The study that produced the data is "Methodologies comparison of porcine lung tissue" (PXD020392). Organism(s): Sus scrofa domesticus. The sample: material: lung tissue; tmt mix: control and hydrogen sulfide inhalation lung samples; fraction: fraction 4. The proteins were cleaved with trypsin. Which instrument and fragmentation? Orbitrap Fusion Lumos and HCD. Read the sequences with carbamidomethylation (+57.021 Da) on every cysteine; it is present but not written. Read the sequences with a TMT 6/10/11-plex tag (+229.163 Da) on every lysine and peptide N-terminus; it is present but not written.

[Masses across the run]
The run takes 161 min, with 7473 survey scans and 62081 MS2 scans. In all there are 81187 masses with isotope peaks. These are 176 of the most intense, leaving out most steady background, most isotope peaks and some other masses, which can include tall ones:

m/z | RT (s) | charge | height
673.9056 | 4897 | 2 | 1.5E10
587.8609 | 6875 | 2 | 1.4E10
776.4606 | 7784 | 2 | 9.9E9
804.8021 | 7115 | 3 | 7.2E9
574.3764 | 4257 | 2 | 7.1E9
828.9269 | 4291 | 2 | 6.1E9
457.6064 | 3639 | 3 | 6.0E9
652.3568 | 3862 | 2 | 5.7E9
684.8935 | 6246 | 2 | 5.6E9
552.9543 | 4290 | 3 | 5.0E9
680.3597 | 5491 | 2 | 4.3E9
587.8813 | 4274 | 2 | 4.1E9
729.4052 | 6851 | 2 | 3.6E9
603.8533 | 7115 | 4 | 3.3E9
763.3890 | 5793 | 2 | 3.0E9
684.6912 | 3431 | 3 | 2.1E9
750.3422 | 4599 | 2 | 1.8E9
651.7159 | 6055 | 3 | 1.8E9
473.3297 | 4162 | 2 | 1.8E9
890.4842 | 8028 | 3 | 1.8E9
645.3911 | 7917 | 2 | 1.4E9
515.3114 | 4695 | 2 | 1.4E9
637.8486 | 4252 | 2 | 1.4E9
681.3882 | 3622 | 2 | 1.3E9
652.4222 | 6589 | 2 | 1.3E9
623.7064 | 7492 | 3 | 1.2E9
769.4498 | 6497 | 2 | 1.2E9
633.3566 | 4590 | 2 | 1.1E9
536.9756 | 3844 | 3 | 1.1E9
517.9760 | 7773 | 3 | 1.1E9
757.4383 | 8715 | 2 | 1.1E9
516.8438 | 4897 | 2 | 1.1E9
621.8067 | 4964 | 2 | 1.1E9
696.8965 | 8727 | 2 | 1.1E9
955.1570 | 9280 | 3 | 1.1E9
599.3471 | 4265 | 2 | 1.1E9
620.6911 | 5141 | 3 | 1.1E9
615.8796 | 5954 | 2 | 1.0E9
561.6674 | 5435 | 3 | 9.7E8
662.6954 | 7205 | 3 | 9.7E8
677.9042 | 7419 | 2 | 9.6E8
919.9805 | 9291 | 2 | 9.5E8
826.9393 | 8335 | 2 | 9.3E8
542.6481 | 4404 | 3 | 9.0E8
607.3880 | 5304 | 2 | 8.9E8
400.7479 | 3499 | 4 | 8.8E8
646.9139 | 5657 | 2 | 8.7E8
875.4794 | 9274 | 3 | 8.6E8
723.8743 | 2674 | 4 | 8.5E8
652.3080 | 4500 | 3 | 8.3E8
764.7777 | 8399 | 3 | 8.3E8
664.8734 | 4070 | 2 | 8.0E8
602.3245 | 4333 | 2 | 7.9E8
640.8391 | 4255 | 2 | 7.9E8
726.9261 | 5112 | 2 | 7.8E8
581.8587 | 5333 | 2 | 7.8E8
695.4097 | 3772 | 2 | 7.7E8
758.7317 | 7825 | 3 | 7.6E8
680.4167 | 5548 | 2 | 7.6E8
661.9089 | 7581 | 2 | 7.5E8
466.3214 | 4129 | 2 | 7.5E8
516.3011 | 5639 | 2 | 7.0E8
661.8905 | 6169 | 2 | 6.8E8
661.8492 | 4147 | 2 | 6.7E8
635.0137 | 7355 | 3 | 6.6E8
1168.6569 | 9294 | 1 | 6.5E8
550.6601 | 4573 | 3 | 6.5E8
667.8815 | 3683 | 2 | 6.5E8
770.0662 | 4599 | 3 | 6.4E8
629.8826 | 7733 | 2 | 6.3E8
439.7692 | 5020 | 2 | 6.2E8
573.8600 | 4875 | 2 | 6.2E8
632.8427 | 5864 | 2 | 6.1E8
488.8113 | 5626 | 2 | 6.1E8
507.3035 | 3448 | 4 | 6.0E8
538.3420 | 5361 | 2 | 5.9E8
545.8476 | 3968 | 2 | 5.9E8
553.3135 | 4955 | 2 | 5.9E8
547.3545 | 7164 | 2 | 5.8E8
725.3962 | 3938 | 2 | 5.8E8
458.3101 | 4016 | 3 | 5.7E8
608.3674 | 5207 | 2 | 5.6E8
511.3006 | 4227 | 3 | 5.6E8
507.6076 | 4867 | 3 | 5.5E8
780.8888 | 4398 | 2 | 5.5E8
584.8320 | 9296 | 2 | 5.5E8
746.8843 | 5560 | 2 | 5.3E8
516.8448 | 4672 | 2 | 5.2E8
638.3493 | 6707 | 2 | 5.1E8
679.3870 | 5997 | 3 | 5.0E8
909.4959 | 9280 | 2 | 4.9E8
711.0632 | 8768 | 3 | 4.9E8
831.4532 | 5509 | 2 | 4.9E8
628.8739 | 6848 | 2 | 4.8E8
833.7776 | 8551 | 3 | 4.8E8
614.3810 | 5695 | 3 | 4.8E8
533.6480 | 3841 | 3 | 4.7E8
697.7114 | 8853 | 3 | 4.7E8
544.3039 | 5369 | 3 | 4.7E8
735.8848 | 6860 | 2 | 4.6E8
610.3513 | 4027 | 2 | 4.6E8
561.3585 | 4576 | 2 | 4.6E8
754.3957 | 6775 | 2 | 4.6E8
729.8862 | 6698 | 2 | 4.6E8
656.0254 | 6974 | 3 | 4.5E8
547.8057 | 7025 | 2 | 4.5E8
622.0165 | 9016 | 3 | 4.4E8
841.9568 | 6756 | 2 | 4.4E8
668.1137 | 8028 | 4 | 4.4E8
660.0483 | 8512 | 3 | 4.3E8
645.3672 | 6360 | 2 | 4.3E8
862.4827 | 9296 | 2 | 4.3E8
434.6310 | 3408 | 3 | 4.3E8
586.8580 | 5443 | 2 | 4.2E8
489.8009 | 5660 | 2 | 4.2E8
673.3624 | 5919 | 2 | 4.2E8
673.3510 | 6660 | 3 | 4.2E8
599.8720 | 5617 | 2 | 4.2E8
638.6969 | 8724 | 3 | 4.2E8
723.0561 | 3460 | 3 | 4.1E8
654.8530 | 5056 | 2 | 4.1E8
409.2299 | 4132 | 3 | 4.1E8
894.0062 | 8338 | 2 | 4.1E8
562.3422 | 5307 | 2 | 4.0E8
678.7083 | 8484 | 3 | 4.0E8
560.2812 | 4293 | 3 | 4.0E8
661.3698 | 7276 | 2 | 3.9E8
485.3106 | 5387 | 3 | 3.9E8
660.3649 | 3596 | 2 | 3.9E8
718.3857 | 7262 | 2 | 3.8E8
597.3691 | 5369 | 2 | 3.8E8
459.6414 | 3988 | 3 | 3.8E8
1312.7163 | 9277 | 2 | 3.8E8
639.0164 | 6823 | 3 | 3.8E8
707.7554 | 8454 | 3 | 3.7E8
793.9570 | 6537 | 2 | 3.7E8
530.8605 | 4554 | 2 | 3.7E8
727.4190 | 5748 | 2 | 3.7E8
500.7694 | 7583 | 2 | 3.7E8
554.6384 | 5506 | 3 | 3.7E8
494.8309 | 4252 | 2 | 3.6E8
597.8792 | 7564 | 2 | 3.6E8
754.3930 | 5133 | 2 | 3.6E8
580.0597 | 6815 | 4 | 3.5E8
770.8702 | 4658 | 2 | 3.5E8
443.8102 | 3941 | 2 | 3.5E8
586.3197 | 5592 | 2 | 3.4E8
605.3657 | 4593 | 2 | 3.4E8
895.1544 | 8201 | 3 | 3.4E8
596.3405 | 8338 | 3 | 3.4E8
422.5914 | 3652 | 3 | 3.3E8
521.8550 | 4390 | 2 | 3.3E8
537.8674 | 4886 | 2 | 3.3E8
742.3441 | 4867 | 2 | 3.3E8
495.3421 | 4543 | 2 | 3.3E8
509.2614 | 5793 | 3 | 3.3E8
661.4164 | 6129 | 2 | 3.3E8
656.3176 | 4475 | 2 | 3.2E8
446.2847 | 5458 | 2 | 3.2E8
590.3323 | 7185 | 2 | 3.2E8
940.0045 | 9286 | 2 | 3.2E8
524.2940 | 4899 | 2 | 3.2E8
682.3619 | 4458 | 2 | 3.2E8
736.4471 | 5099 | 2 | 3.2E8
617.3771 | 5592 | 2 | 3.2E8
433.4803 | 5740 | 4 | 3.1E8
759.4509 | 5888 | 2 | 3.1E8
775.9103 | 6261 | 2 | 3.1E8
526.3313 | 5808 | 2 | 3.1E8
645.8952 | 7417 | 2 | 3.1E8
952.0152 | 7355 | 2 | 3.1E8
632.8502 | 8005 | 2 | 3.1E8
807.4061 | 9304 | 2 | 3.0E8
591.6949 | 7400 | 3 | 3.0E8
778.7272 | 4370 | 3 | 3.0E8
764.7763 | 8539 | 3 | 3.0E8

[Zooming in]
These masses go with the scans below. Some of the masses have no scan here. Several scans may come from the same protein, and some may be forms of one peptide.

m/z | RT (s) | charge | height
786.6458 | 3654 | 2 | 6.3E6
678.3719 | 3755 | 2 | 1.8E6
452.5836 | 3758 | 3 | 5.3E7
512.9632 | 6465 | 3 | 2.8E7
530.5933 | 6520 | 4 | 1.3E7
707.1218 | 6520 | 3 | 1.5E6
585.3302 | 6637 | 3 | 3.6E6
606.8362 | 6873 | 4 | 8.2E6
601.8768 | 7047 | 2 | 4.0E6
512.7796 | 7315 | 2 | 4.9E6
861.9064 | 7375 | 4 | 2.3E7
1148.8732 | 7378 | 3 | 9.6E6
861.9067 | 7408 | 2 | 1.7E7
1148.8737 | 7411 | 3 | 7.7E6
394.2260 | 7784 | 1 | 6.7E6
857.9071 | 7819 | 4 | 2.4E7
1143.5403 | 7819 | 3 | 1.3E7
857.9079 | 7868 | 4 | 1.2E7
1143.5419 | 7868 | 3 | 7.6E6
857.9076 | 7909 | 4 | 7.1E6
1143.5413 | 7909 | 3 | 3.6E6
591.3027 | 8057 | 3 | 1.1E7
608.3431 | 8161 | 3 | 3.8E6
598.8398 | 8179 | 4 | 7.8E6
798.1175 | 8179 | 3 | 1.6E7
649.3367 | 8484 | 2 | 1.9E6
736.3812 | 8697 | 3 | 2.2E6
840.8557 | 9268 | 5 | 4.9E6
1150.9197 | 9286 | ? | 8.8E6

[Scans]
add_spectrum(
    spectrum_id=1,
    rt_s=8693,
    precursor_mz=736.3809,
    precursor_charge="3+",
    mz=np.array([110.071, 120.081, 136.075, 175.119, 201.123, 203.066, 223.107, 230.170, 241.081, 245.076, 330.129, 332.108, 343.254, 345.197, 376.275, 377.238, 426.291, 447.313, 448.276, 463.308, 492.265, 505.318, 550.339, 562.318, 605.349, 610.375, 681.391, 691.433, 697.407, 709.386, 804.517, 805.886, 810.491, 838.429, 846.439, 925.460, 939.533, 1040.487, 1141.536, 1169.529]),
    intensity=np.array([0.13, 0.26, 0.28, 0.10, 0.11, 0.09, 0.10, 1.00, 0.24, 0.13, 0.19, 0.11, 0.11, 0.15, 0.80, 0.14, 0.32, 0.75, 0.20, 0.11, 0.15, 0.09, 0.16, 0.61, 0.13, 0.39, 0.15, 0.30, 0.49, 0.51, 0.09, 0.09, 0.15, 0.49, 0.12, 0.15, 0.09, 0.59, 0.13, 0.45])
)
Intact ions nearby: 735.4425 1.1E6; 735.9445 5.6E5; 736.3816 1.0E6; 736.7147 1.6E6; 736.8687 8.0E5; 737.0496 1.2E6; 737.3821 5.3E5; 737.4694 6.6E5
Peak labels:
ion	m/z
intact tag	230.17
y1	376.28
y2	447.31
b3	562.32
b7	1040.49
b4	709.39
y4	697.41
b5	838.43
b8	1169.53
y3	610.38
immonium Y	136.08
immonium F	120.08
b2	448.28
a4	681.39
y5	810.49
b6	925.46
b1	377.24
int DE	245.08
a8	1141.54
int LS	201.12
int ESD	332.11
y6	939.53
int SD	203.07
What it could be:
* FANFESDEVELSYAK, probability 99%

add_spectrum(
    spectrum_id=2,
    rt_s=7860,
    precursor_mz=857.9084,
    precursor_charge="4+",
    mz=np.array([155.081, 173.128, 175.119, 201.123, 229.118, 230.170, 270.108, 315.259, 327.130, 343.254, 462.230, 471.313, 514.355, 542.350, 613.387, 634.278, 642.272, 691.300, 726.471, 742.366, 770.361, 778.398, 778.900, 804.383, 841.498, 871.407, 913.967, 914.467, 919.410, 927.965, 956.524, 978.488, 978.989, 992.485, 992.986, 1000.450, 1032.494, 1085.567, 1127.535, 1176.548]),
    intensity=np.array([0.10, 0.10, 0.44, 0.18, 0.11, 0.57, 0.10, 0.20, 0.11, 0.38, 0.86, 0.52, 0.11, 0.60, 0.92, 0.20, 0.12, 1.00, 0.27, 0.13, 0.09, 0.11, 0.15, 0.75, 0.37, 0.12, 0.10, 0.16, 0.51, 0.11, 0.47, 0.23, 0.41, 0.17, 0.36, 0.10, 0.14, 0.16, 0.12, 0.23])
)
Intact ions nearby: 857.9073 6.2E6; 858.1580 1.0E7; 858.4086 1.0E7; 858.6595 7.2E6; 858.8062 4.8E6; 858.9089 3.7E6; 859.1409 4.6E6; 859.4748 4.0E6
Peak labels:
ion	m/z
y7	691.30
b4	613.39
y4	462.23
y8	804.38
b3	542.35
intact tag	230.17
b2	471.31
y9	919.41
b7	956.52
y1	175.12
b1	343.25
b6	841.50
b17++ 13C	992.99
b5	726.47
y12	1176.55
a1	315.26
y6	634.28
int SL	201.12
b17++	992.49
b8	1085.57
b13++ 13C	778.90
y10	1032.49
a3	514.36
int PGN[+0.9840]G	327.13
b16++	927.97
b13++	778.40
int LD	229.12
int PG	155.08
int PGN[+0.9840]	270.11
int SL-CO	173.13
What it could be:
* LQAALDDEEAGGRPAMEPGN[+0.9840]GSLDLGGDSAER, probability 90%

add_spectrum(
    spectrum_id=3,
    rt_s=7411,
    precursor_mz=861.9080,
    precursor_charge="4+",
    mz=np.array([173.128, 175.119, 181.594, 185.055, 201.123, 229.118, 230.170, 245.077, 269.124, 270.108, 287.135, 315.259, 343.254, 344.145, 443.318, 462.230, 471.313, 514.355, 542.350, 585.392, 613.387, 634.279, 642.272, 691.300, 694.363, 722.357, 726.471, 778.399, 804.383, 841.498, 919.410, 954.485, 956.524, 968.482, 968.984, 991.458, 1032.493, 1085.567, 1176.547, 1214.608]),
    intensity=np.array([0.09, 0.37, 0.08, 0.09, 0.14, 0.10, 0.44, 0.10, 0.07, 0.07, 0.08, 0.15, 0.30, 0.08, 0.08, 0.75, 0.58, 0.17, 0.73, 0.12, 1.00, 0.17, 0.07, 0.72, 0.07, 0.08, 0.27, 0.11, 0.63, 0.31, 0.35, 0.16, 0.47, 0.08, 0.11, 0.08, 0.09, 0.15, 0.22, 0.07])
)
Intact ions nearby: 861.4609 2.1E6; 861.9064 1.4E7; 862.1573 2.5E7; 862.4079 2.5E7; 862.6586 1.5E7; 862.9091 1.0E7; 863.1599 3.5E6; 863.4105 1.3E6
Against scan 2, the neutral mass is about 16.00 Da heavier. Shared peaks include scan 2's y1, y4, y6, y7, y8, y9, y10 and y12.
Peak labels:
ion	m/z
b4	613.39
y4	462.23
b3	542.35
y7	691.30
y8	804.38
b2	471.31
b7	956.52
intact tag	230.17
y1	175.12
y9	919.41
b6	841.50
b1	343.25
b5	726.47
y12	1176.55
y6	634.28
a3	514.36
a1	315.26
b8	1085.57
int SL	201.12
a4	585.39
b13++	778.40
int LD	229.12
int DE	245.08
y10	1032.49
int SL-CO	173.13
a2	443.32
y2-NH3	287.14
int LDD	344.15
int PGN[+0.9840]	270.11
b9	1214.61
What it could be:
* LQAALDDEEAGGRPAM[+15.9949]EPGN[+0.9840]GSLDLGGDSAER, probability 65%
* LQAALDDEEAGGRPAMEP[+15.9949]GNGSLDLGGDSAER picked at isotope +1, probability 20%
* none of these, probability 15%

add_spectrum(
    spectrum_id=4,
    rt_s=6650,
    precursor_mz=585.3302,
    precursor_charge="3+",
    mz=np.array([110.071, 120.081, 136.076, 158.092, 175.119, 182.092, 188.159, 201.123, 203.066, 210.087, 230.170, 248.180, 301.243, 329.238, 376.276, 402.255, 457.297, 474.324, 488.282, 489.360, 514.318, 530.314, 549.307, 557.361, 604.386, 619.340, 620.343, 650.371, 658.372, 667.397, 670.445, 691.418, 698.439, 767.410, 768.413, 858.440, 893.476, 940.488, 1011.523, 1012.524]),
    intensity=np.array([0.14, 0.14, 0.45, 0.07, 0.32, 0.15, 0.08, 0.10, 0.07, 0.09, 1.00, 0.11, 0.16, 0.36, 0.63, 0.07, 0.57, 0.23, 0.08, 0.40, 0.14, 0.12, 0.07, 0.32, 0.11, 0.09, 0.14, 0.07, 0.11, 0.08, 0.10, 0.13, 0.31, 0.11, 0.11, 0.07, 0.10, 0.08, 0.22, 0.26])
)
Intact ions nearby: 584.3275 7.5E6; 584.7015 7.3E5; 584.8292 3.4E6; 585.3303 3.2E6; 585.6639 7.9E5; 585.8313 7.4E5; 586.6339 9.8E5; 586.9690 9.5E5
Peak labels:
ion	m/z
intact tag	230.17
y1	376.28
b2	457.30
immonium Y	136.08
y2	489.36
b1	329.24
a3	557.36
b4	698.44
a1	301.24
y4	691.42
y3	604.39
y6	893.48
a4	670.45
int SD	203.07
What it could be:
* VQQIYSDSDLK, probability 99%

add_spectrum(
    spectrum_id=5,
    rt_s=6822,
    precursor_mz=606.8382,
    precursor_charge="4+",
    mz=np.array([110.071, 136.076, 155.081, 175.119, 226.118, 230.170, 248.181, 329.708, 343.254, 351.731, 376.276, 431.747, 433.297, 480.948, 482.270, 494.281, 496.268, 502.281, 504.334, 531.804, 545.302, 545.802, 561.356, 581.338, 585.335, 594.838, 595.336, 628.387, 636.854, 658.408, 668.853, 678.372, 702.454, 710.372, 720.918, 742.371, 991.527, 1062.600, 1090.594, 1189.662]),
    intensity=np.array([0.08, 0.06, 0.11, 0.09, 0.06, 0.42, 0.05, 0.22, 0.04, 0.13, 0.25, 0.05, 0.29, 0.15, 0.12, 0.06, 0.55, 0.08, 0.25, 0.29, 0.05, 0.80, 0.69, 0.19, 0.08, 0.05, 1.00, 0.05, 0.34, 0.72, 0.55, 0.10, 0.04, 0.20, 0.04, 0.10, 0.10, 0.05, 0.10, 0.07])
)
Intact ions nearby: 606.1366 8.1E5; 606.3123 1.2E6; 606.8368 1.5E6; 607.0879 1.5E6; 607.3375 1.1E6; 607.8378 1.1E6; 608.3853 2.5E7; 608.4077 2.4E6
Peak labels:
ion	m/z
b6++	595.34
b5++	545.80
y5	658.41
y4	561.36
b7++	668.85
b4++	496.27
intact tag	230.17
y2	433.30
y1	376.28
y3	504.33
y5++	329.71
b2++	351.73
int PG	155.08
b4	991.53
b8++	742.37
b5	1090.59
b6	1189.66
int PGA	226.12
a5	1062.60
b3++	431.75
b2	702.45
What it could be:
* KDCEVVM[+15.9949]M[+15.9949]IGLPGAGK, probability 99%

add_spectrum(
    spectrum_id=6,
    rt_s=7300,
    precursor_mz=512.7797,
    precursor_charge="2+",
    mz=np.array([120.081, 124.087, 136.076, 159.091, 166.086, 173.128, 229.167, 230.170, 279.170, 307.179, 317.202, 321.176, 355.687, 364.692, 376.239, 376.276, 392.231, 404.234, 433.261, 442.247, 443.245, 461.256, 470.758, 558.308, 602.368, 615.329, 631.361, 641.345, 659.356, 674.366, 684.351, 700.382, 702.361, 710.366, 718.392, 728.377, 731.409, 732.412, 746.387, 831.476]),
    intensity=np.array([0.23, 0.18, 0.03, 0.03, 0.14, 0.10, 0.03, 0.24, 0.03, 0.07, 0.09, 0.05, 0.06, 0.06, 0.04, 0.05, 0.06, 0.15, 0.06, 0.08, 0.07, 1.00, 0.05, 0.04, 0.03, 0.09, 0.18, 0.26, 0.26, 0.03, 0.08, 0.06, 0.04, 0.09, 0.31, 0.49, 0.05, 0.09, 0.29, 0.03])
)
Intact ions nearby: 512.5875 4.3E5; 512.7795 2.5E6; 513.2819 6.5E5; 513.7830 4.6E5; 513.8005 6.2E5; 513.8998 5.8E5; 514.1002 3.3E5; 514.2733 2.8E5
Peak labels:
ion	m/z
b3	461.26
b6-H2O	728.38
a6	718.39
b6	746.39
b5-H2O	641.35
b5	659.36
intact tag	230.17
immonium F	120.08
a5	631.36
b2	404.23
y1	166.09
b1	317.20
b3-H2O	443.25
a3	433.26
a2	376.24
b4	558.31
y2	279.17
What it could be:
* SSGPTSLF, probability 99%

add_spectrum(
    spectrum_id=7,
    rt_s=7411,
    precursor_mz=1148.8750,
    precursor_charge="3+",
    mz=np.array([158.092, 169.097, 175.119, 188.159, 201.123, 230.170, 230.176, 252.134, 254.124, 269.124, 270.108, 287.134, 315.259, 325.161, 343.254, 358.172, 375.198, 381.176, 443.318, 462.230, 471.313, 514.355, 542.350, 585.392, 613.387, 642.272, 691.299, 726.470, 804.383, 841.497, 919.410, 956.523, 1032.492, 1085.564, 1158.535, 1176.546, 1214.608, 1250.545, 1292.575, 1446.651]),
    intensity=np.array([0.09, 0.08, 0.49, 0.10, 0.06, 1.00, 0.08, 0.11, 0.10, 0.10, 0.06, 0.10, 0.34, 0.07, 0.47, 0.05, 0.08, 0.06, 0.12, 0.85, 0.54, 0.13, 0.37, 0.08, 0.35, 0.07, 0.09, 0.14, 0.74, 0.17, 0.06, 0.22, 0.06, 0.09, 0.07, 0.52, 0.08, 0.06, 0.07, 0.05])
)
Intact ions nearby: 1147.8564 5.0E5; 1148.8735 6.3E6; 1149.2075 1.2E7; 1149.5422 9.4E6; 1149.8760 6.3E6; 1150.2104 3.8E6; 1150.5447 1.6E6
Compared with scan 2, the neutral mass is about 16.00 Da heavier. Recurring here: that scan's b8, y1, y4, y7, y8, y9, y10 and y12.
Peak labels:
ion	m/z
intact tag	230.17
y4	462.23
y8	804.38
b2	471.31
y12	1176.55
y1	175.12
b1	343.25
b3	542.35
b4	613.39
a1	315.26
b7	956.52
b6	841.50
b5	726.47
a3	514.36
a2	443.32
y2-NH3	287.13
y7	691.30
y1-NH3	158.09
b8	1085.56
a4	585.39
b9	1214.61
y3	375.20
int PA	169.10
y12-H2O	1158.54
y9	919.41
int PGN[+0.9840]	270.11
int SL	201.12
y10	1032.49
y3-NH3	358.17
What it could be:
* LQAALDDEEAGGRPAM[+15.9949]EPGN[+0.9840]GSLDLGGDSAER, probability 85%
* none of these, probability 15%

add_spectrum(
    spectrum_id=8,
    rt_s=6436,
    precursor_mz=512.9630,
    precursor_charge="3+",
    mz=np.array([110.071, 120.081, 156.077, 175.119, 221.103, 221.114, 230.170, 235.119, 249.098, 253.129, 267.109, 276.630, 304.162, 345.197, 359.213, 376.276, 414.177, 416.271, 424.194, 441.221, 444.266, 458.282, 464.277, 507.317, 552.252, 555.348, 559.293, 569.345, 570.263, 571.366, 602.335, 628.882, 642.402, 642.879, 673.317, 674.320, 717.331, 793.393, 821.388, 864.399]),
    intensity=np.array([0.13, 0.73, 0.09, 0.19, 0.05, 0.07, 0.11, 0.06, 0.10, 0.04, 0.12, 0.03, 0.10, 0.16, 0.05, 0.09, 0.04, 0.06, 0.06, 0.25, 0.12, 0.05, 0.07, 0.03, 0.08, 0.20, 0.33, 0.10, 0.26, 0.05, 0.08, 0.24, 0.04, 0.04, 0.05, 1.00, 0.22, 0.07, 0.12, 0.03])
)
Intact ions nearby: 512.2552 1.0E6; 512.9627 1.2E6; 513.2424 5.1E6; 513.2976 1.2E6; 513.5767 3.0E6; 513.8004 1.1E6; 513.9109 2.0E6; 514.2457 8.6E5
Peak labels:
ion	m/z
immonium F	120.08
immonium H	110.07
intact tag	230.17
b8++	569.35
y1	156.08
b6++	464.28
y2-H2O	235.12
b2	458.28
b3	571.37
b1	359.21
b4	642.40
b9++	642.88
y2	253.13
What it could be:
* EVLAERPLFPH, probability 95%

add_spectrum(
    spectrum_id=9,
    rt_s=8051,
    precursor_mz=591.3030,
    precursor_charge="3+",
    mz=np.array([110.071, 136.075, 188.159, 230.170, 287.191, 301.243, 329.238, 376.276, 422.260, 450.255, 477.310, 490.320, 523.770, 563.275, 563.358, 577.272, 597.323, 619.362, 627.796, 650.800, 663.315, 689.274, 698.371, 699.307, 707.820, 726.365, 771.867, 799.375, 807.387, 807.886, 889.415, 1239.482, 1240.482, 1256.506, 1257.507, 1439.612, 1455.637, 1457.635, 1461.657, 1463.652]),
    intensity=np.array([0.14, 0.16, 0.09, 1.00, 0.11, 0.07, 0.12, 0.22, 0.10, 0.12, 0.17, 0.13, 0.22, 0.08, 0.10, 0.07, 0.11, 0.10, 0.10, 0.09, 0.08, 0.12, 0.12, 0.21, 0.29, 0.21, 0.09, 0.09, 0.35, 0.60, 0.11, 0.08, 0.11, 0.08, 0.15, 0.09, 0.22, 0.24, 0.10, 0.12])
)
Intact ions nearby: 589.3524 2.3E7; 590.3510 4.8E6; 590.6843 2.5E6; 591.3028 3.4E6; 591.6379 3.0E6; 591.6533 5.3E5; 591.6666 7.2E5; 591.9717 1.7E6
Peak labels:
ion	m/z
intact tag	230.17
y6++	523.77
y1	376.28
b4	726.37
immonium Y	136.08
y2	490.32
a4	698.37
b2	450.26
b3	597.32
b1	287.19
a2	422.26
y3	619.36
What it could be:
* GYFEYIEENK and a sodium ion in place of a proton (+21.982 Da), position not fixed by the fragments, probability 90%

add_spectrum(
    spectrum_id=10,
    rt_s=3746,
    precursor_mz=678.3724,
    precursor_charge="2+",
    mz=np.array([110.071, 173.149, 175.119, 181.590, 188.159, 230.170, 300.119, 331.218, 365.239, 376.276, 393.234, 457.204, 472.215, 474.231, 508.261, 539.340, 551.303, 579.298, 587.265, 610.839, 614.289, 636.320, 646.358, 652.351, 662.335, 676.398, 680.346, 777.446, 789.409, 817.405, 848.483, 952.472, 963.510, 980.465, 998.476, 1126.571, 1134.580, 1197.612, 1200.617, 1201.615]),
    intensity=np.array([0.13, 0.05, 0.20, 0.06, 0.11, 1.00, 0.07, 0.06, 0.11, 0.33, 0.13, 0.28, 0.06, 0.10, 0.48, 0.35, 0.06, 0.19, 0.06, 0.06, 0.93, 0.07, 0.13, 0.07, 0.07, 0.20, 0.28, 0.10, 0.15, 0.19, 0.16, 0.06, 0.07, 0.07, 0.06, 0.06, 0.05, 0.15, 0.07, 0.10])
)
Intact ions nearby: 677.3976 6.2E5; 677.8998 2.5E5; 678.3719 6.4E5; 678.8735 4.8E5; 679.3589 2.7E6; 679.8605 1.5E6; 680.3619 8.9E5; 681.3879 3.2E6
Peak labels:
ion	m/z
intact tag	230.17
b2	508.26
y2	539.34
y1	376.28
b4	680.35
y3	676.40
b3	579.30
b5	817.41
y5	848.48
a5	789.41
b1	393.23
immonium H	110.07
a1	365.24
y4	777.45
y6	963.51
b4-H2O	662.34
a4	652.35
b6	980.47
a3	551.30
a6	952.47
What it could be:
* YDATHYK, probability 99%

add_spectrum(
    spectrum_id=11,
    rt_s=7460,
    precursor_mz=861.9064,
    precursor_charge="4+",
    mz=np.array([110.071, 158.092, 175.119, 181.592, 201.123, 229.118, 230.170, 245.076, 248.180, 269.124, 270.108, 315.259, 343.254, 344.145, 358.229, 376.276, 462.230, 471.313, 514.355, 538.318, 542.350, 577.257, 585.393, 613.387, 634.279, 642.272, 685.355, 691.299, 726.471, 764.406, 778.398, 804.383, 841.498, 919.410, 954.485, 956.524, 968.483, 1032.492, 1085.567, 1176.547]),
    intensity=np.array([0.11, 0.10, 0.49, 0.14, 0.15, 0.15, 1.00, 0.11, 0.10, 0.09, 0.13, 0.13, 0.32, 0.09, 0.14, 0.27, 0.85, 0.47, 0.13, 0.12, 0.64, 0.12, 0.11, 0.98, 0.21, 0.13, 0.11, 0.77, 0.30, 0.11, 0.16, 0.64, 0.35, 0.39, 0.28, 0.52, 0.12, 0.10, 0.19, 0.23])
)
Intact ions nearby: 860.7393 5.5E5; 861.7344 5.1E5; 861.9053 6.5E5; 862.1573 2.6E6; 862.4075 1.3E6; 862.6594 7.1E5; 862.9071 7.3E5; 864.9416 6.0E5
Same neutral mass as scan 7, at another charge. The peaks in common include that scan's b8, y1, y4, y7, y8, y9, y10 and y12.
Peak labels:
ion	m/z
intact tag	230.17
b4	613.39
y4	462.23
y7	691.30
y8	804.38
b3	542.35
b7	956.52
y1	175.12
b2	471.31
y9	919.41
b6	841.50
b1	343.25
b5	726.47
y12	1176.55
y6	634.28
b8	1085.57
b13++	778.40
int SL	201.12
int LD	229.12
a1	315.26
a3	514.36
int PGN[+0.9840]	270.11
y5	577.26
int DE	245.08
a4	585.39
y10	1032.49
y1-NH3	158.09
int LDD	344.15
What it could be:
* LQAALDDEEAGGRPAM[+15.9949]EPGN[+0.9840]GSLDLGGDSAER, probability 90%

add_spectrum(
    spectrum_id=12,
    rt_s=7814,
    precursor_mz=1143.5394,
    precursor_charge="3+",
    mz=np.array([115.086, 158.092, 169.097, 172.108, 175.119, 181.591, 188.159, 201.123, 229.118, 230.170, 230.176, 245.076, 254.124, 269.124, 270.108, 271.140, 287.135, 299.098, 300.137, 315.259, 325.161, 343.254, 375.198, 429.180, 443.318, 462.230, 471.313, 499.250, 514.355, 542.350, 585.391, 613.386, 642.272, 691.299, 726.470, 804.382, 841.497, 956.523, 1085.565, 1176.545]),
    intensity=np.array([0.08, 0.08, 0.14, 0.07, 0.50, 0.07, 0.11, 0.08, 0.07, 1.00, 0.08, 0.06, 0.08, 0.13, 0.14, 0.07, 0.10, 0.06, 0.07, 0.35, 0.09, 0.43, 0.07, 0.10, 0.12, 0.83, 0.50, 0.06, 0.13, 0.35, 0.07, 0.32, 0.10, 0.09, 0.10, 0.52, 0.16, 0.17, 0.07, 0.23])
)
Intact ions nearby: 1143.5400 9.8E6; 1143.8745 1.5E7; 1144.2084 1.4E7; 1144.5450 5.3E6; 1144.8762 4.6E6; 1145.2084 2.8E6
The same neutral mass as scan 2, at another charge. Shared peaks include that scan's b6, b7, b8, y1, y4, y7, y8 and y12.
Peak labels:
ion	m/z
intact tag	230.17
y4	462.23
y8	804.38
y1	175.12
b2	471.31
b1	343.25
b3	542.35
a1	315.26
b4	613.39
y12	1176.55
b7	956.52
b6	841.50
int PA	169.10
int PGN[+0.9840]	270.11
a3	514.36
a2	443.32
b5	726.47
y2-NH3	287.14
int PAME	429.18
y7	691.30
y1-NH3	158.09
int SL	201.12
int LD	229.12
int PAM	300.14
y3	375.20
int QAA	271.14
a4	585.39
b8	1085.57
int DE	245.08
What it could be:
* LQAALDDEEAGGRPAMEPGN[+0.9840]GSLDLGGDSAER, probability 90%

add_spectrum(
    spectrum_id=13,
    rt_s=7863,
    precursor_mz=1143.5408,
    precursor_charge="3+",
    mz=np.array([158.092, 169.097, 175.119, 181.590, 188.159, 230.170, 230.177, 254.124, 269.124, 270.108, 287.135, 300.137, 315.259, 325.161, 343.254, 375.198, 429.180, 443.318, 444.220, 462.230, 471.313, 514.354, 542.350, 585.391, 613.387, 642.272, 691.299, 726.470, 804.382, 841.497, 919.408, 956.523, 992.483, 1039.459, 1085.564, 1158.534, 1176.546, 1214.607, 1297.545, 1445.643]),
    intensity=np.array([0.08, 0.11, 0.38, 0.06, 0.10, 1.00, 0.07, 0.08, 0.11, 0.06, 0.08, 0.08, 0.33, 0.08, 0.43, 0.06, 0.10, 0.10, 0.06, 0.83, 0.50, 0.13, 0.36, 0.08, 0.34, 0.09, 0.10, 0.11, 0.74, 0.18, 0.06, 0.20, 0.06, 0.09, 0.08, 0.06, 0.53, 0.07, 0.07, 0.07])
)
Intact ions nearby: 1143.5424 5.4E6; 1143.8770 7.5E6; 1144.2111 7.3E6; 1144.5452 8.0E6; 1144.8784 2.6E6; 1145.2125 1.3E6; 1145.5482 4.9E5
The same neutral mass as scan 2, in a different charge state and at about the same time. Recurring here: that scan's b8, b17++, y1, y4, y7, y8, y9 and y12.
Peak labels:
ion	m/z
intact tag	230.17
y4	462.23
y8	804.38
y12	1176.55
b2	471.31
b1	343.25
y1	175.12
b3	542.35
b4	613.39
a1	315.26
b7	956.52
b6	841.50
a3	514.35
b5	726.47
int PA	169.10
int PAME	429.18
a2	443.32
y7	691.30
y1-NH3	158.09
b8	1085.56
y2-NH3	287.14
int PAM	300.14
a4	585.39
b9	1214.61
y15	1445.64
y4-H2O	444.22
y3	375.20
y12-H2O	1158.53
int PGN[+0.9840]	270.11
y9	919.41
b17++	992.48
What it could be:
* LQAALDDEEAGGRPAMEPGN[+0.9840]GSLDLGGDSAER, probability 90%

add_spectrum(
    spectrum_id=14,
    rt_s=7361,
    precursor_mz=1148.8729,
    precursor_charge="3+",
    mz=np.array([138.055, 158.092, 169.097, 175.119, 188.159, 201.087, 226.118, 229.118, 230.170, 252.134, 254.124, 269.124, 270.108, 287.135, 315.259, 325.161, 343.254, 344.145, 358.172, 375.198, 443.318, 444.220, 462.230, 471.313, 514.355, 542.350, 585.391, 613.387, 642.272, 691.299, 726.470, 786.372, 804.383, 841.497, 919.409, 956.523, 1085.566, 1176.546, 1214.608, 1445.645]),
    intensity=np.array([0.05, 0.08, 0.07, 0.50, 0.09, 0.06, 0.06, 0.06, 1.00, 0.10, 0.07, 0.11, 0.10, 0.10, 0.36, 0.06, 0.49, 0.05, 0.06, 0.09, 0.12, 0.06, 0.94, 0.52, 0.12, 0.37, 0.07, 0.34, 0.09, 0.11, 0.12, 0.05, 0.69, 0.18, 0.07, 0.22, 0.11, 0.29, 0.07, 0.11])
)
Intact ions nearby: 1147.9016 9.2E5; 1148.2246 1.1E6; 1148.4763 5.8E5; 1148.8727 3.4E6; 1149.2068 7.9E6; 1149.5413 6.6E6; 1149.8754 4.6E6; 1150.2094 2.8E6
Same neutral mass as scan 11, in a different charge state, but 2 min earlier. The peaks in common include that scan's b7, b8, y1, y4, y7, y8, y9 and y12.
Peak labels:
ion	m/z
intact tag	230.17
y4	462.23
y8	804.38
b2	471.31
y1	175.12
b1	343.25
b3	542.35
a1	315.26
b4	613.39
y12	1176.55
b7	956.52
b6	841.50
b5	726.47
a2	443.32
a3	514.36
y15	1445.65
b8	1085.57
y7	691.30
int PGN[+0.9840]	270.11
y2-NH3	287.14
y3	375.20
y1-NH3	158.09
int PA	169.10
a4	585.39
b9	1214.61
y9	919.41
y4-H2O	444.22
int LD	229.12
int EA	201.09
y3-NH3	358.17
int LDD	344.15
y8-H2O	786.37
What it could be:
* LQAALDDEEAGGRPAM[+15.9949]EPGN[+0.9840]GSLDLGGDSAER, probability 90%

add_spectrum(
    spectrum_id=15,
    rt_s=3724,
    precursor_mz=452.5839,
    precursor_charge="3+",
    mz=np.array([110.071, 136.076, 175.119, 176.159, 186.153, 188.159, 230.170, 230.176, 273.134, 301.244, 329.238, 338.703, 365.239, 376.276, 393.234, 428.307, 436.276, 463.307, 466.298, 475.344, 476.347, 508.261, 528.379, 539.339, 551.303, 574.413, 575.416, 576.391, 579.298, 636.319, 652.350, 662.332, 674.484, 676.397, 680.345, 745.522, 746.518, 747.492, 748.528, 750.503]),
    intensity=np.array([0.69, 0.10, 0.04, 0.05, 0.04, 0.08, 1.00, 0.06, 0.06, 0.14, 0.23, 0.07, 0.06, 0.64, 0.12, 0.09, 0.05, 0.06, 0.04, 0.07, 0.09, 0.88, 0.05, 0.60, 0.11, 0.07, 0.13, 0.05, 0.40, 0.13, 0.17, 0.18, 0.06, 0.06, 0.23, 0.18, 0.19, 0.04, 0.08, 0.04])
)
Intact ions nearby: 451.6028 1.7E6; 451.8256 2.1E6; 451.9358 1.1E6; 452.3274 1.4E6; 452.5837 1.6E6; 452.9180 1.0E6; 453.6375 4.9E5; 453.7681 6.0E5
The same neutral mass as scan 10, at another charge and at about the same time. Shared peaks include that scan's b1, b2, b3, b4, y1, y2 and y3.
Peak labels:
ion	m/z
intact tag	230.17
b2	508.26
immonium H	110.07
y1	376.28
y2	539.34
b3	579.30
b4	680.35
b4-H2O	662.33
a4	652.35
b1	393.23
a3	551.30
immonium Y	136.08
y3++	338.70
y3	676.40
a1	365.24
What it could be:
* YDATHYK, probability 99%

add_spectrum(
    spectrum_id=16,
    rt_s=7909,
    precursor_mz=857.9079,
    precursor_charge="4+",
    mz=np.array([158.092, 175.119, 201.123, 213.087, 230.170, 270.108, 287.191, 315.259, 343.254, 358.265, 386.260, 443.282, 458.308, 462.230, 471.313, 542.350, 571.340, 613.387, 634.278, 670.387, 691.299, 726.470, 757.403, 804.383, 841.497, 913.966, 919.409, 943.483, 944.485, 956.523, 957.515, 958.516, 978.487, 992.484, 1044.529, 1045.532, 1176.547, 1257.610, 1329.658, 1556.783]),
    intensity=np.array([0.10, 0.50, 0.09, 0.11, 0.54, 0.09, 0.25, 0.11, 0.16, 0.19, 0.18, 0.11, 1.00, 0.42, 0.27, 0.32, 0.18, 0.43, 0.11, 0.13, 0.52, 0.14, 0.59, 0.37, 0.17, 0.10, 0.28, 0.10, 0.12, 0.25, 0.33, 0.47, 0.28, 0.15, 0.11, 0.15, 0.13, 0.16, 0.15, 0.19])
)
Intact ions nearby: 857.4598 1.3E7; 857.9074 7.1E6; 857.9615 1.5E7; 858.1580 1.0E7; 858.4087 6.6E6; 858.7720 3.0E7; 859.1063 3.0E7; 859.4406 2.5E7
The same neutral mass as scan 13, in a different charge state. The peaks in common include scan 13's b7, b17++, y1, y4, y7, y8, y9 and y12.
Peak labels:
ion	m/z
intact tag	230.17
y7	691.30
y1	175.12
b4	613.39
y4	462.23
y8	804.38
b3	542.35
y9	919.41
b2	471.31
b7	956.52
b6	841.50
b1	343.25
b17++	992.48
b5	726.47
y12	1176.55
y6	634.28
a1	315.26
y1-NH3	158.09
int SL	201.12
int PGN[+0.9840]	270.11
What it could be:
* LQAALDDEEAGGRPAMEPGN[+0.9840]GSLDLGGDSAER, probability 90%

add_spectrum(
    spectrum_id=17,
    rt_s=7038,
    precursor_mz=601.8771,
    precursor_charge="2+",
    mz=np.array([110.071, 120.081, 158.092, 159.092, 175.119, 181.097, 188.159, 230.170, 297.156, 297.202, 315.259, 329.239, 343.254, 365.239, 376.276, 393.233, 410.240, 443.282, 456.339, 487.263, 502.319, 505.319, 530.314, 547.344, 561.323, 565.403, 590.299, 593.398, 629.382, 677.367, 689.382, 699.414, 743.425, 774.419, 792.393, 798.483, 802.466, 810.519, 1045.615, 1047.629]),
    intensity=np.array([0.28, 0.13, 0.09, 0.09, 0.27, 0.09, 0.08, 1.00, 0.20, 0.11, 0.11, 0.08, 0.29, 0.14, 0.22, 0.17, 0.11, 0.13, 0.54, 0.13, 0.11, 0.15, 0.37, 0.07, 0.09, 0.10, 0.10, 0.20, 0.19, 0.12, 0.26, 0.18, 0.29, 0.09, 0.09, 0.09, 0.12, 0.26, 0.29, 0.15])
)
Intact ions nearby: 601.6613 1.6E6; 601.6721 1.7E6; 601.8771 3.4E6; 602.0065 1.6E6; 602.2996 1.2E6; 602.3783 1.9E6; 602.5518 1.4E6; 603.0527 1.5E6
Peak labels:
ion	m/z
intact tag	230.17
y1	175.12
y7	810.52
b4	689.38
b1	393.23
a1	365.24
b5	802.47
y1-NH3	158.09
b3	561.32
What it could be:
* YPAQILLR, probability 98%

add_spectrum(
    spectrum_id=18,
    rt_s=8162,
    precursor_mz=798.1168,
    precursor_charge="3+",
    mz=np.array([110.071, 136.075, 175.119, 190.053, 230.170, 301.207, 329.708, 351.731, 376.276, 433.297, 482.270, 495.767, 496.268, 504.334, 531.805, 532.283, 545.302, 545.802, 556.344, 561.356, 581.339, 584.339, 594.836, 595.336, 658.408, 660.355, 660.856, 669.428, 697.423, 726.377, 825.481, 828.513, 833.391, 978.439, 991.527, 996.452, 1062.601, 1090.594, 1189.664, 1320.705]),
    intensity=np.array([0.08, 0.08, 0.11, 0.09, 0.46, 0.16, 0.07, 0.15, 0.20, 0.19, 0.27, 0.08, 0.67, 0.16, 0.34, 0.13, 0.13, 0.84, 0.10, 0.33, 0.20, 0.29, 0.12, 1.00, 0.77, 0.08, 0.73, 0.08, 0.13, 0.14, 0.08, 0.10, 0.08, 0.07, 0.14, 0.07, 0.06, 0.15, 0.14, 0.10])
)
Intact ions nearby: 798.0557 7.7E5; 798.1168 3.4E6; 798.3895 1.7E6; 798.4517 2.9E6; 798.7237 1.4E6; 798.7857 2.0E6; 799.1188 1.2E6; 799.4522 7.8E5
Relative to scan 5, the neutral mass is about 32.00 Da lighter. Shared peaks include scan 5's b6, b6++, y1, y2, y3, y4, y5 and y5++. Moved by the same mass, divided by the ion's charge: that scan's b8++ to 726.38.
Peak labels:
ion	m/z
b6++	595.34
b5++	545.80
y5	658.41
b7++	660.86
b4++	496.27
intact tag	230.17
y4	561.36
y1	376.28
y2	433.30
y3	504.33
b5	1090.59
b2++	351.73
b6	1189.66
b8++	726.38
b4	991.53
y7	828.51
b7	1320.71
y5++	329.71
a5	1062.60
What it could be:
* KDCEVVMMIGLPGAGK, probability 99%
Probably co-isolated: APWIQQEGQEYWDQQTR (3+, m/z 798.06): y1 175.12, y4 532.28, b3 584.34, b4 697.42, b5 825.48, y6 833.39, y7 996.45

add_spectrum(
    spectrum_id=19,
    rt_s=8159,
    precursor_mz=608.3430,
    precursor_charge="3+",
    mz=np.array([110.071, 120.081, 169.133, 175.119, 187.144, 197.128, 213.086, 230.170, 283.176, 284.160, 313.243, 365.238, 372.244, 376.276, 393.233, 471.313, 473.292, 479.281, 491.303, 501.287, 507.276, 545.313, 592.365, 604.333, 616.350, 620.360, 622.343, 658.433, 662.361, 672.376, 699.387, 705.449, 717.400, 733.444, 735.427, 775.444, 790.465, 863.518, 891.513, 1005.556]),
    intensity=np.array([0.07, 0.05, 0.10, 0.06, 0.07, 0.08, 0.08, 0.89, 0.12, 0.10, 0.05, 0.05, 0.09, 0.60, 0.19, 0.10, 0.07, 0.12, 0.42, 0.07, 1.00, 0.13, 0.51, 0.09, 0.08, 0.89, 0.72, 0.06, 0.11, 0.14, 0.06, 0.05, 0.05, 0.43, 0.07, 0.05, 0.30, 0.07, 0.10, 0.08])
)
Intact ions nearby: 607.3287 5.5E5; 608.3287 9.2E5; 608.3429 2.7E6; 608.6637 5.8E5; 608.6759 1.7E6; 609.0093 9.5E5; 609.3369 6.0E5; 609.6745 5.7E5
Peak labels:
ion	m/z
b2	507.28
intact tag	230.17
b3	620.36
y3	622.34
y1	376.28
a3	592.37
b4	733.44
y2	491.30
b5	790.47
b1	393.23
a2	479.28
int T[-18.0106]I-CO	169.13
b6	891.51
y3-H2O	604.33
int T[-18.0106]I	197.13
b7	1005.56
y2-H2O	473.29
a6	863.52
y4	735.43
a4	705.45
a1	365.24
What it could be:
* YNILGTNT[-18.0106]IMDK, probability 90%

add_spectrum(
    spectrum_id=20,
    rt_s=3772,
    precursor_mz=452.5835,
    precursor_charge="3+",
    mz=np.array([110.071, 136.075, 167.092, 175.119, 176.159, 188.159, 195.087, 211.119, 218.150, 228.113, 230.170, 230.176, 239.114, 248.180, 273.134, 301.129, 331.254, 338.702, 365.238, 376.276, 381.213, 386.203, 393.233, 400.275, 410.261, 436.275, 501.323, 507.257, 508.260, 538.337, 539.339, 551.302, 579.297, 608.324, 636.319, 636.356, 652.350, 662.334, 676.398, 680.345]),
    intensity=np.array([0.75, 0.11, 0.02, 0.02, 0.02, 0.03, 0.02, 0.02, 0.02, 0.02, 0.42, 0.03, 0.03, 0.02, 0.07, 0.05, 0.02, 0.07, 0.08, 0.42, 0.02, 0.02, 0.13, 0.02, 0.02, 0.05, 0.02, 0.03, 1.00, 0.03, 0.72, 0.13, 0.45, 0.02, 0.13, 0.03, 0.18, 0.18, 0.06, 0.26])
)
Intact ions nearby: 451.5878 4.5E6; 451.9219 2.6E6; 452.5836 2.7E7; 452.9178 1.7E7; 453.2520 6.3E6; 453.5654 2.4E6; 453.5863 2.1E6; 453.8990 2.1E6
The same precursor as scan 15. The peaks in common include that scan's b1, b2, b3, b4, y1, y2, y3 and y3++.
Peak labels:
ion	m/z
b2	508.26
immonium H	110.07
y2	539.34
b3	579.30
intact tag	230.17
y1	376.28
b4	680.35
a4	652.35
b4-H2O	662.33
b1	393.23
a3	551.30
immonium Y	136.08
a1	365.24
int HY-CO	273.13
y3++	338.70
y3	676.40
int HY	301.13
int TH	239.11
int TH-CO	211.12
What it could be:
* YDATHYK, probability 99%

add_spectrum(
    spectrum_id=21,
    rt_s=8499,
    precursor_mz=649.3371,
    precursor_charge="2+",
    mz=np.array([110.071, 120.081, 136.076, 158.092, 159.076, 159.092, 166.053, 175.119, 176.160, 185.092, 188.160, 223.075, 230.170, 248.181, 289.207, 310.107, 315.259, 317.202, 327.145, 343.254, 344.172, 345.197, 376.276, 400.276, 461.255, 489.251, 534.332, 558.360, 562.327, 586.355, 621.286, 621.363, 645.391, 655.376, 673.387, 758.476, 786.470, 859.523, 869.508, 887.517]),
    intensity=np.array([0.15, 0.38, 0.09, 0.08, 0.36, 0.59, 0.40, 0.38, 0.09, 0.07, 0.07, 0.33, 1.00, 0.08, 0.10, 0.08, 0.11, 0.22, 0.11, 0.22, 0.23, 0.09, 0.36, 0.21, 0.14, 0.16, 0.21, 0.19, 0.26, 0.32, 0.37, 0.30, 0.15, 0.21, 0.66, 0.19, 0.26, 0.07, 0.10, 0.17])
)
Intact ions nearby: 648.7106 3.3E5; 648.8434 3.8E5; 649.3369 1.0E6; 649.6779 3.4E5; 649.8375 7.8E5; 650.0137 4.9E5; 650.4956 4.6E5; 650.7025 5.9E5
Peak labels:
ion	m/z
intact tag	230.17
b4	673.39
immonium W	159.09
y1	166.05
y2-CH4SO	159.08
y2	223.08
b3	586.36
b5	786.47
b1	343.25
b4-H2O	655.38
b2	400.28
a3	558.36
a5	758.48
b6	887.52
a4	645.39
a1	315.26
b6-H2O	869.51
y3	310.11
a6	859.52
What it could be:
* IGWSLTTSGM[+15.9949], probability 99%

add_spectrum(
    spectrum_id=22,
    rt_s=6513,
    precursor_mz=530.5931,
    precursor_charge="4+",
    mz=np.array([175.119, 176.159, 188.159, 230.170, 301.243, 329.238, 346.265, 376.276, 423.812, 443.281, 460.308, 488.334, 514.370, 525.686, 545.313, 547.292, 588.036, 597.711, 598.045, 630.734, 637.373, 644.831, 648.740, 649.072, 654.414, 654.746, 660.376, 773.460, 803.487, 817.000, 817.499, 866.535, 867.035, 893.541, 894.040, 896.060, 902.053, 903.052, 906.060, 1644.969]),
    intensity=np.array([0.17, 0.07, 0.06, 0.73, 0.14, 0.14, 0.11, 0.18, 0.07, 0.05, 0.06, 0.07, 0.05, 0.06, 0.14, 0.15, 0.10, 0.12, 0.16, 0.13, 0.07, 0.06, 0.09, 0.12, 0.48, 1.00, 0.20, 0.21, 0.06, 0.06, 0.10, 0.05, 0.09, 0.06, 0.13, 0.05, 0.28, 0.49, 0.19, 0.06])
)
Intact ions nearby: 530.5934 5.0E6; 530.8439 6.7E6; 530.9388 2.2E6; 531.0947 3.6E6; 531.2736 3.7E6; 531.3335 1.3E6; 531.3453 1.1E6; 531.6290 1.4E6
Peak labels:
ion	m/z
intact tag	230.17
y1	376.28
y9+++ 13C	598.05
a1	301.24
b1	329.24
b3	545.31
y9+++	597.71
y4++	488.33
y3++	423.81
b7++	637.37
y7+++	525.69
y9++	896.06
What it could be:
* VSELKEELKK, probability 99%

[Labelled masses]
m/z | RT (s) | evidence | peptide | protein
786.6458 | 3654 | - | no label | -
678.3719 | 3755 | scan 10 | YDATHYK | AKR1A1
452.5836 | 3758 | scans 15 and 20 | YDATHYK | AKR1A1
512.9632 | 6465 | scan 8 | EVLAERPLFPH | Heterogeneous nuclear ribonucleoprotein U (A0A4X1T3W7)
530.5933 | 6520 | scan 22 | VSELKEELKK | Heterogeneous nuclear ribonucleoprotein U (A0A4X1T3W7)
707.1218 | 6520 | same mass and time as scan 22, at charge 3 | VSELKEELKK | Heterogeneous nuclear ribonucleoprotein U (A0A4X1T3W7)
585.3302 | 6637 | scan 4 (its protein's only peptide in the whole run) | VQQIYSDSDLK | MIB1 (rests on one peptide)
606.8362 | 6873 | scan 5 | KDCEVVM[+15.9949]M[+15.9949]IGLPGAGK | Heterogeneous nuclear ribonucleoprotein U (A0A4X1T3W7)
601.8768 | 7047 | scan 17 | YPAQILLR | AKR1A1
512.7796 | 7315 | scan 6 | SSGPTSLF | Heterogeneous nuclear ribonucleoprotein U (A0A4X1T3W7)
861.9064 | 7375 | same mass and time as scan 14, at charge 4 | LQAALDDEEAGGRPAM[+15.9949]EPGN[+0.9840]GSLDLGGDSAER | Heterogeneous nuclear ribonucleoprotein U (A0A4X1T3W7)
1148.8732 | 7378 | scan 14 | LQAALDDEEAGGRPAM[+15.9949]EPGN[+0.9840]GSLDLGGDSAER | Heterogeneous nuclear ribonucleoprotein U (A0A4X1T3W7)
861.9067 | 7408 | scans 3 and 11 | LQAALDDEEAGGRPAM[+15.9949]EPGN[+0.9840]GSLDLGGDSAER | Heterogeneous nuclear ribonucleoprotein U (A0A4X1T3W7)
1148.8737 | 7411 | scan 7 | LQAALDDEEAGGRPAM[+15.9949]EPGN[+0.9840]GSLDLGGDSAER | Heterogeneous nuclear ribonucleoprotein U (A0A4X1T3W7)
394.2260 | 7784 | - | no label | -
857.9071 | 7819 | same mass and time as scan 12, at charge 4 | LQAALDDEEAGGRPAMEPGN[+0.9840]GSLDLGGDSAER | Heterogeneous nuclear ribonucleoprotein U (A0A4X1T3W7)
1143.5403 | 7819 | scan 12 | LQAALDDEEAGGRPAMEPGN[+0.9840]GSLDLGGDSAER | Heterogeneous nuclear ribonucleoprotein U (A0A4X1T3W7)
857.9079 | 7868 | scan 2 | LQAALDDEEAGGRPAMEPGN[+0.9840]GSLDLGGDSAER | Heterogeneous nuclear ribonucleoprotein U (A0A4X1T3W7)
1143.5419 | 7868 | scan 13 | LQAALDDEEAGGRPAMEPGN[+0.9840]GSLDLGGDSAER | Heterogeneous nuclear ribonucleoprotein U (A0A4X1T3W7)
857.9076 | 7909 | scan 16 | LQAALDDEEAGGRPAMEPGN[+0.9840]GSLDLGGDSAER | Heterogeneous nuclear ribonucleoprotein U (A0A4X1T3W7)
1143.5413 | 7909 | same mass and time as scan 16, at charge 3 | LQAALDDEEAGGRPAMEPGN[+0.9840]GSLDLGGDSAER | Heterogeneous nuclear ribonucleoprotein U (A0A4X1T3W7)
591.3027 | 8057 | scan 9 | GYFEYIEENK, carrying a sodium ion in place of a proton (+21.982 Da) at an undetermined site | Heterogeneous nuclear ribonucleoprotein U (A0A4X1T3W7)
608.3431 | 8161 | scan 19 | YNILGTNT[-18.0106]IMDK | Heterogeneous nuclear ribonucleoprotein U (A0A4X1T3W7)
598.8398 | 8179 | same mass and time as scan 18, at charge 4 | KDCEVVMMIGLPGAGK | Heterogeneous nuclear ribonucleoprotein U (A0A4X1T3W7)
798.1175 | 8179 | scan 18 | KDCEVVMMIGLPGAGK | Heterogeneous nuclear ribonucleoprotein U (A0A4X1T3W7)
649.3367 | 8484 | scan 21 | IGWSLTTSGM[+15.9949] | Heterogeneous nuclear ribonucleoprotein U (A0A4X1T3W7)
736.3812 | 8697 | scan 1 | FANFESDEVELSYAK | Heterogeneous nuclear ribonucleoprotein U (A0A4X1T3W7)
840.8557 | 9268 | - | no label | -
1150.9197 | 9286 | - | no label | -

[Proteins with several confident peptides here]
- Scans 1, 2, 3, 5, 6, 7, 8, 9, 11, 12, 13, 14, 16, 18, 19, 21 and 22: 9 peptides of Heterogeneous nuclear ribonucleoprotein U (A0A4X1T3W7). These scans cover residues 13-22, 38-69, 187-194, 256-265, 361-370, 409-423, 437-447, 495-510 and 525-536 of its 825 residues.
- Scans 10, 15, 17 and 20: 2 peptides of Aldo-keto reductase family 1 member A1 (AKR1A1, A0A8D1P817). These scans cover residues 175-181 and 284-291 of its 365 residues.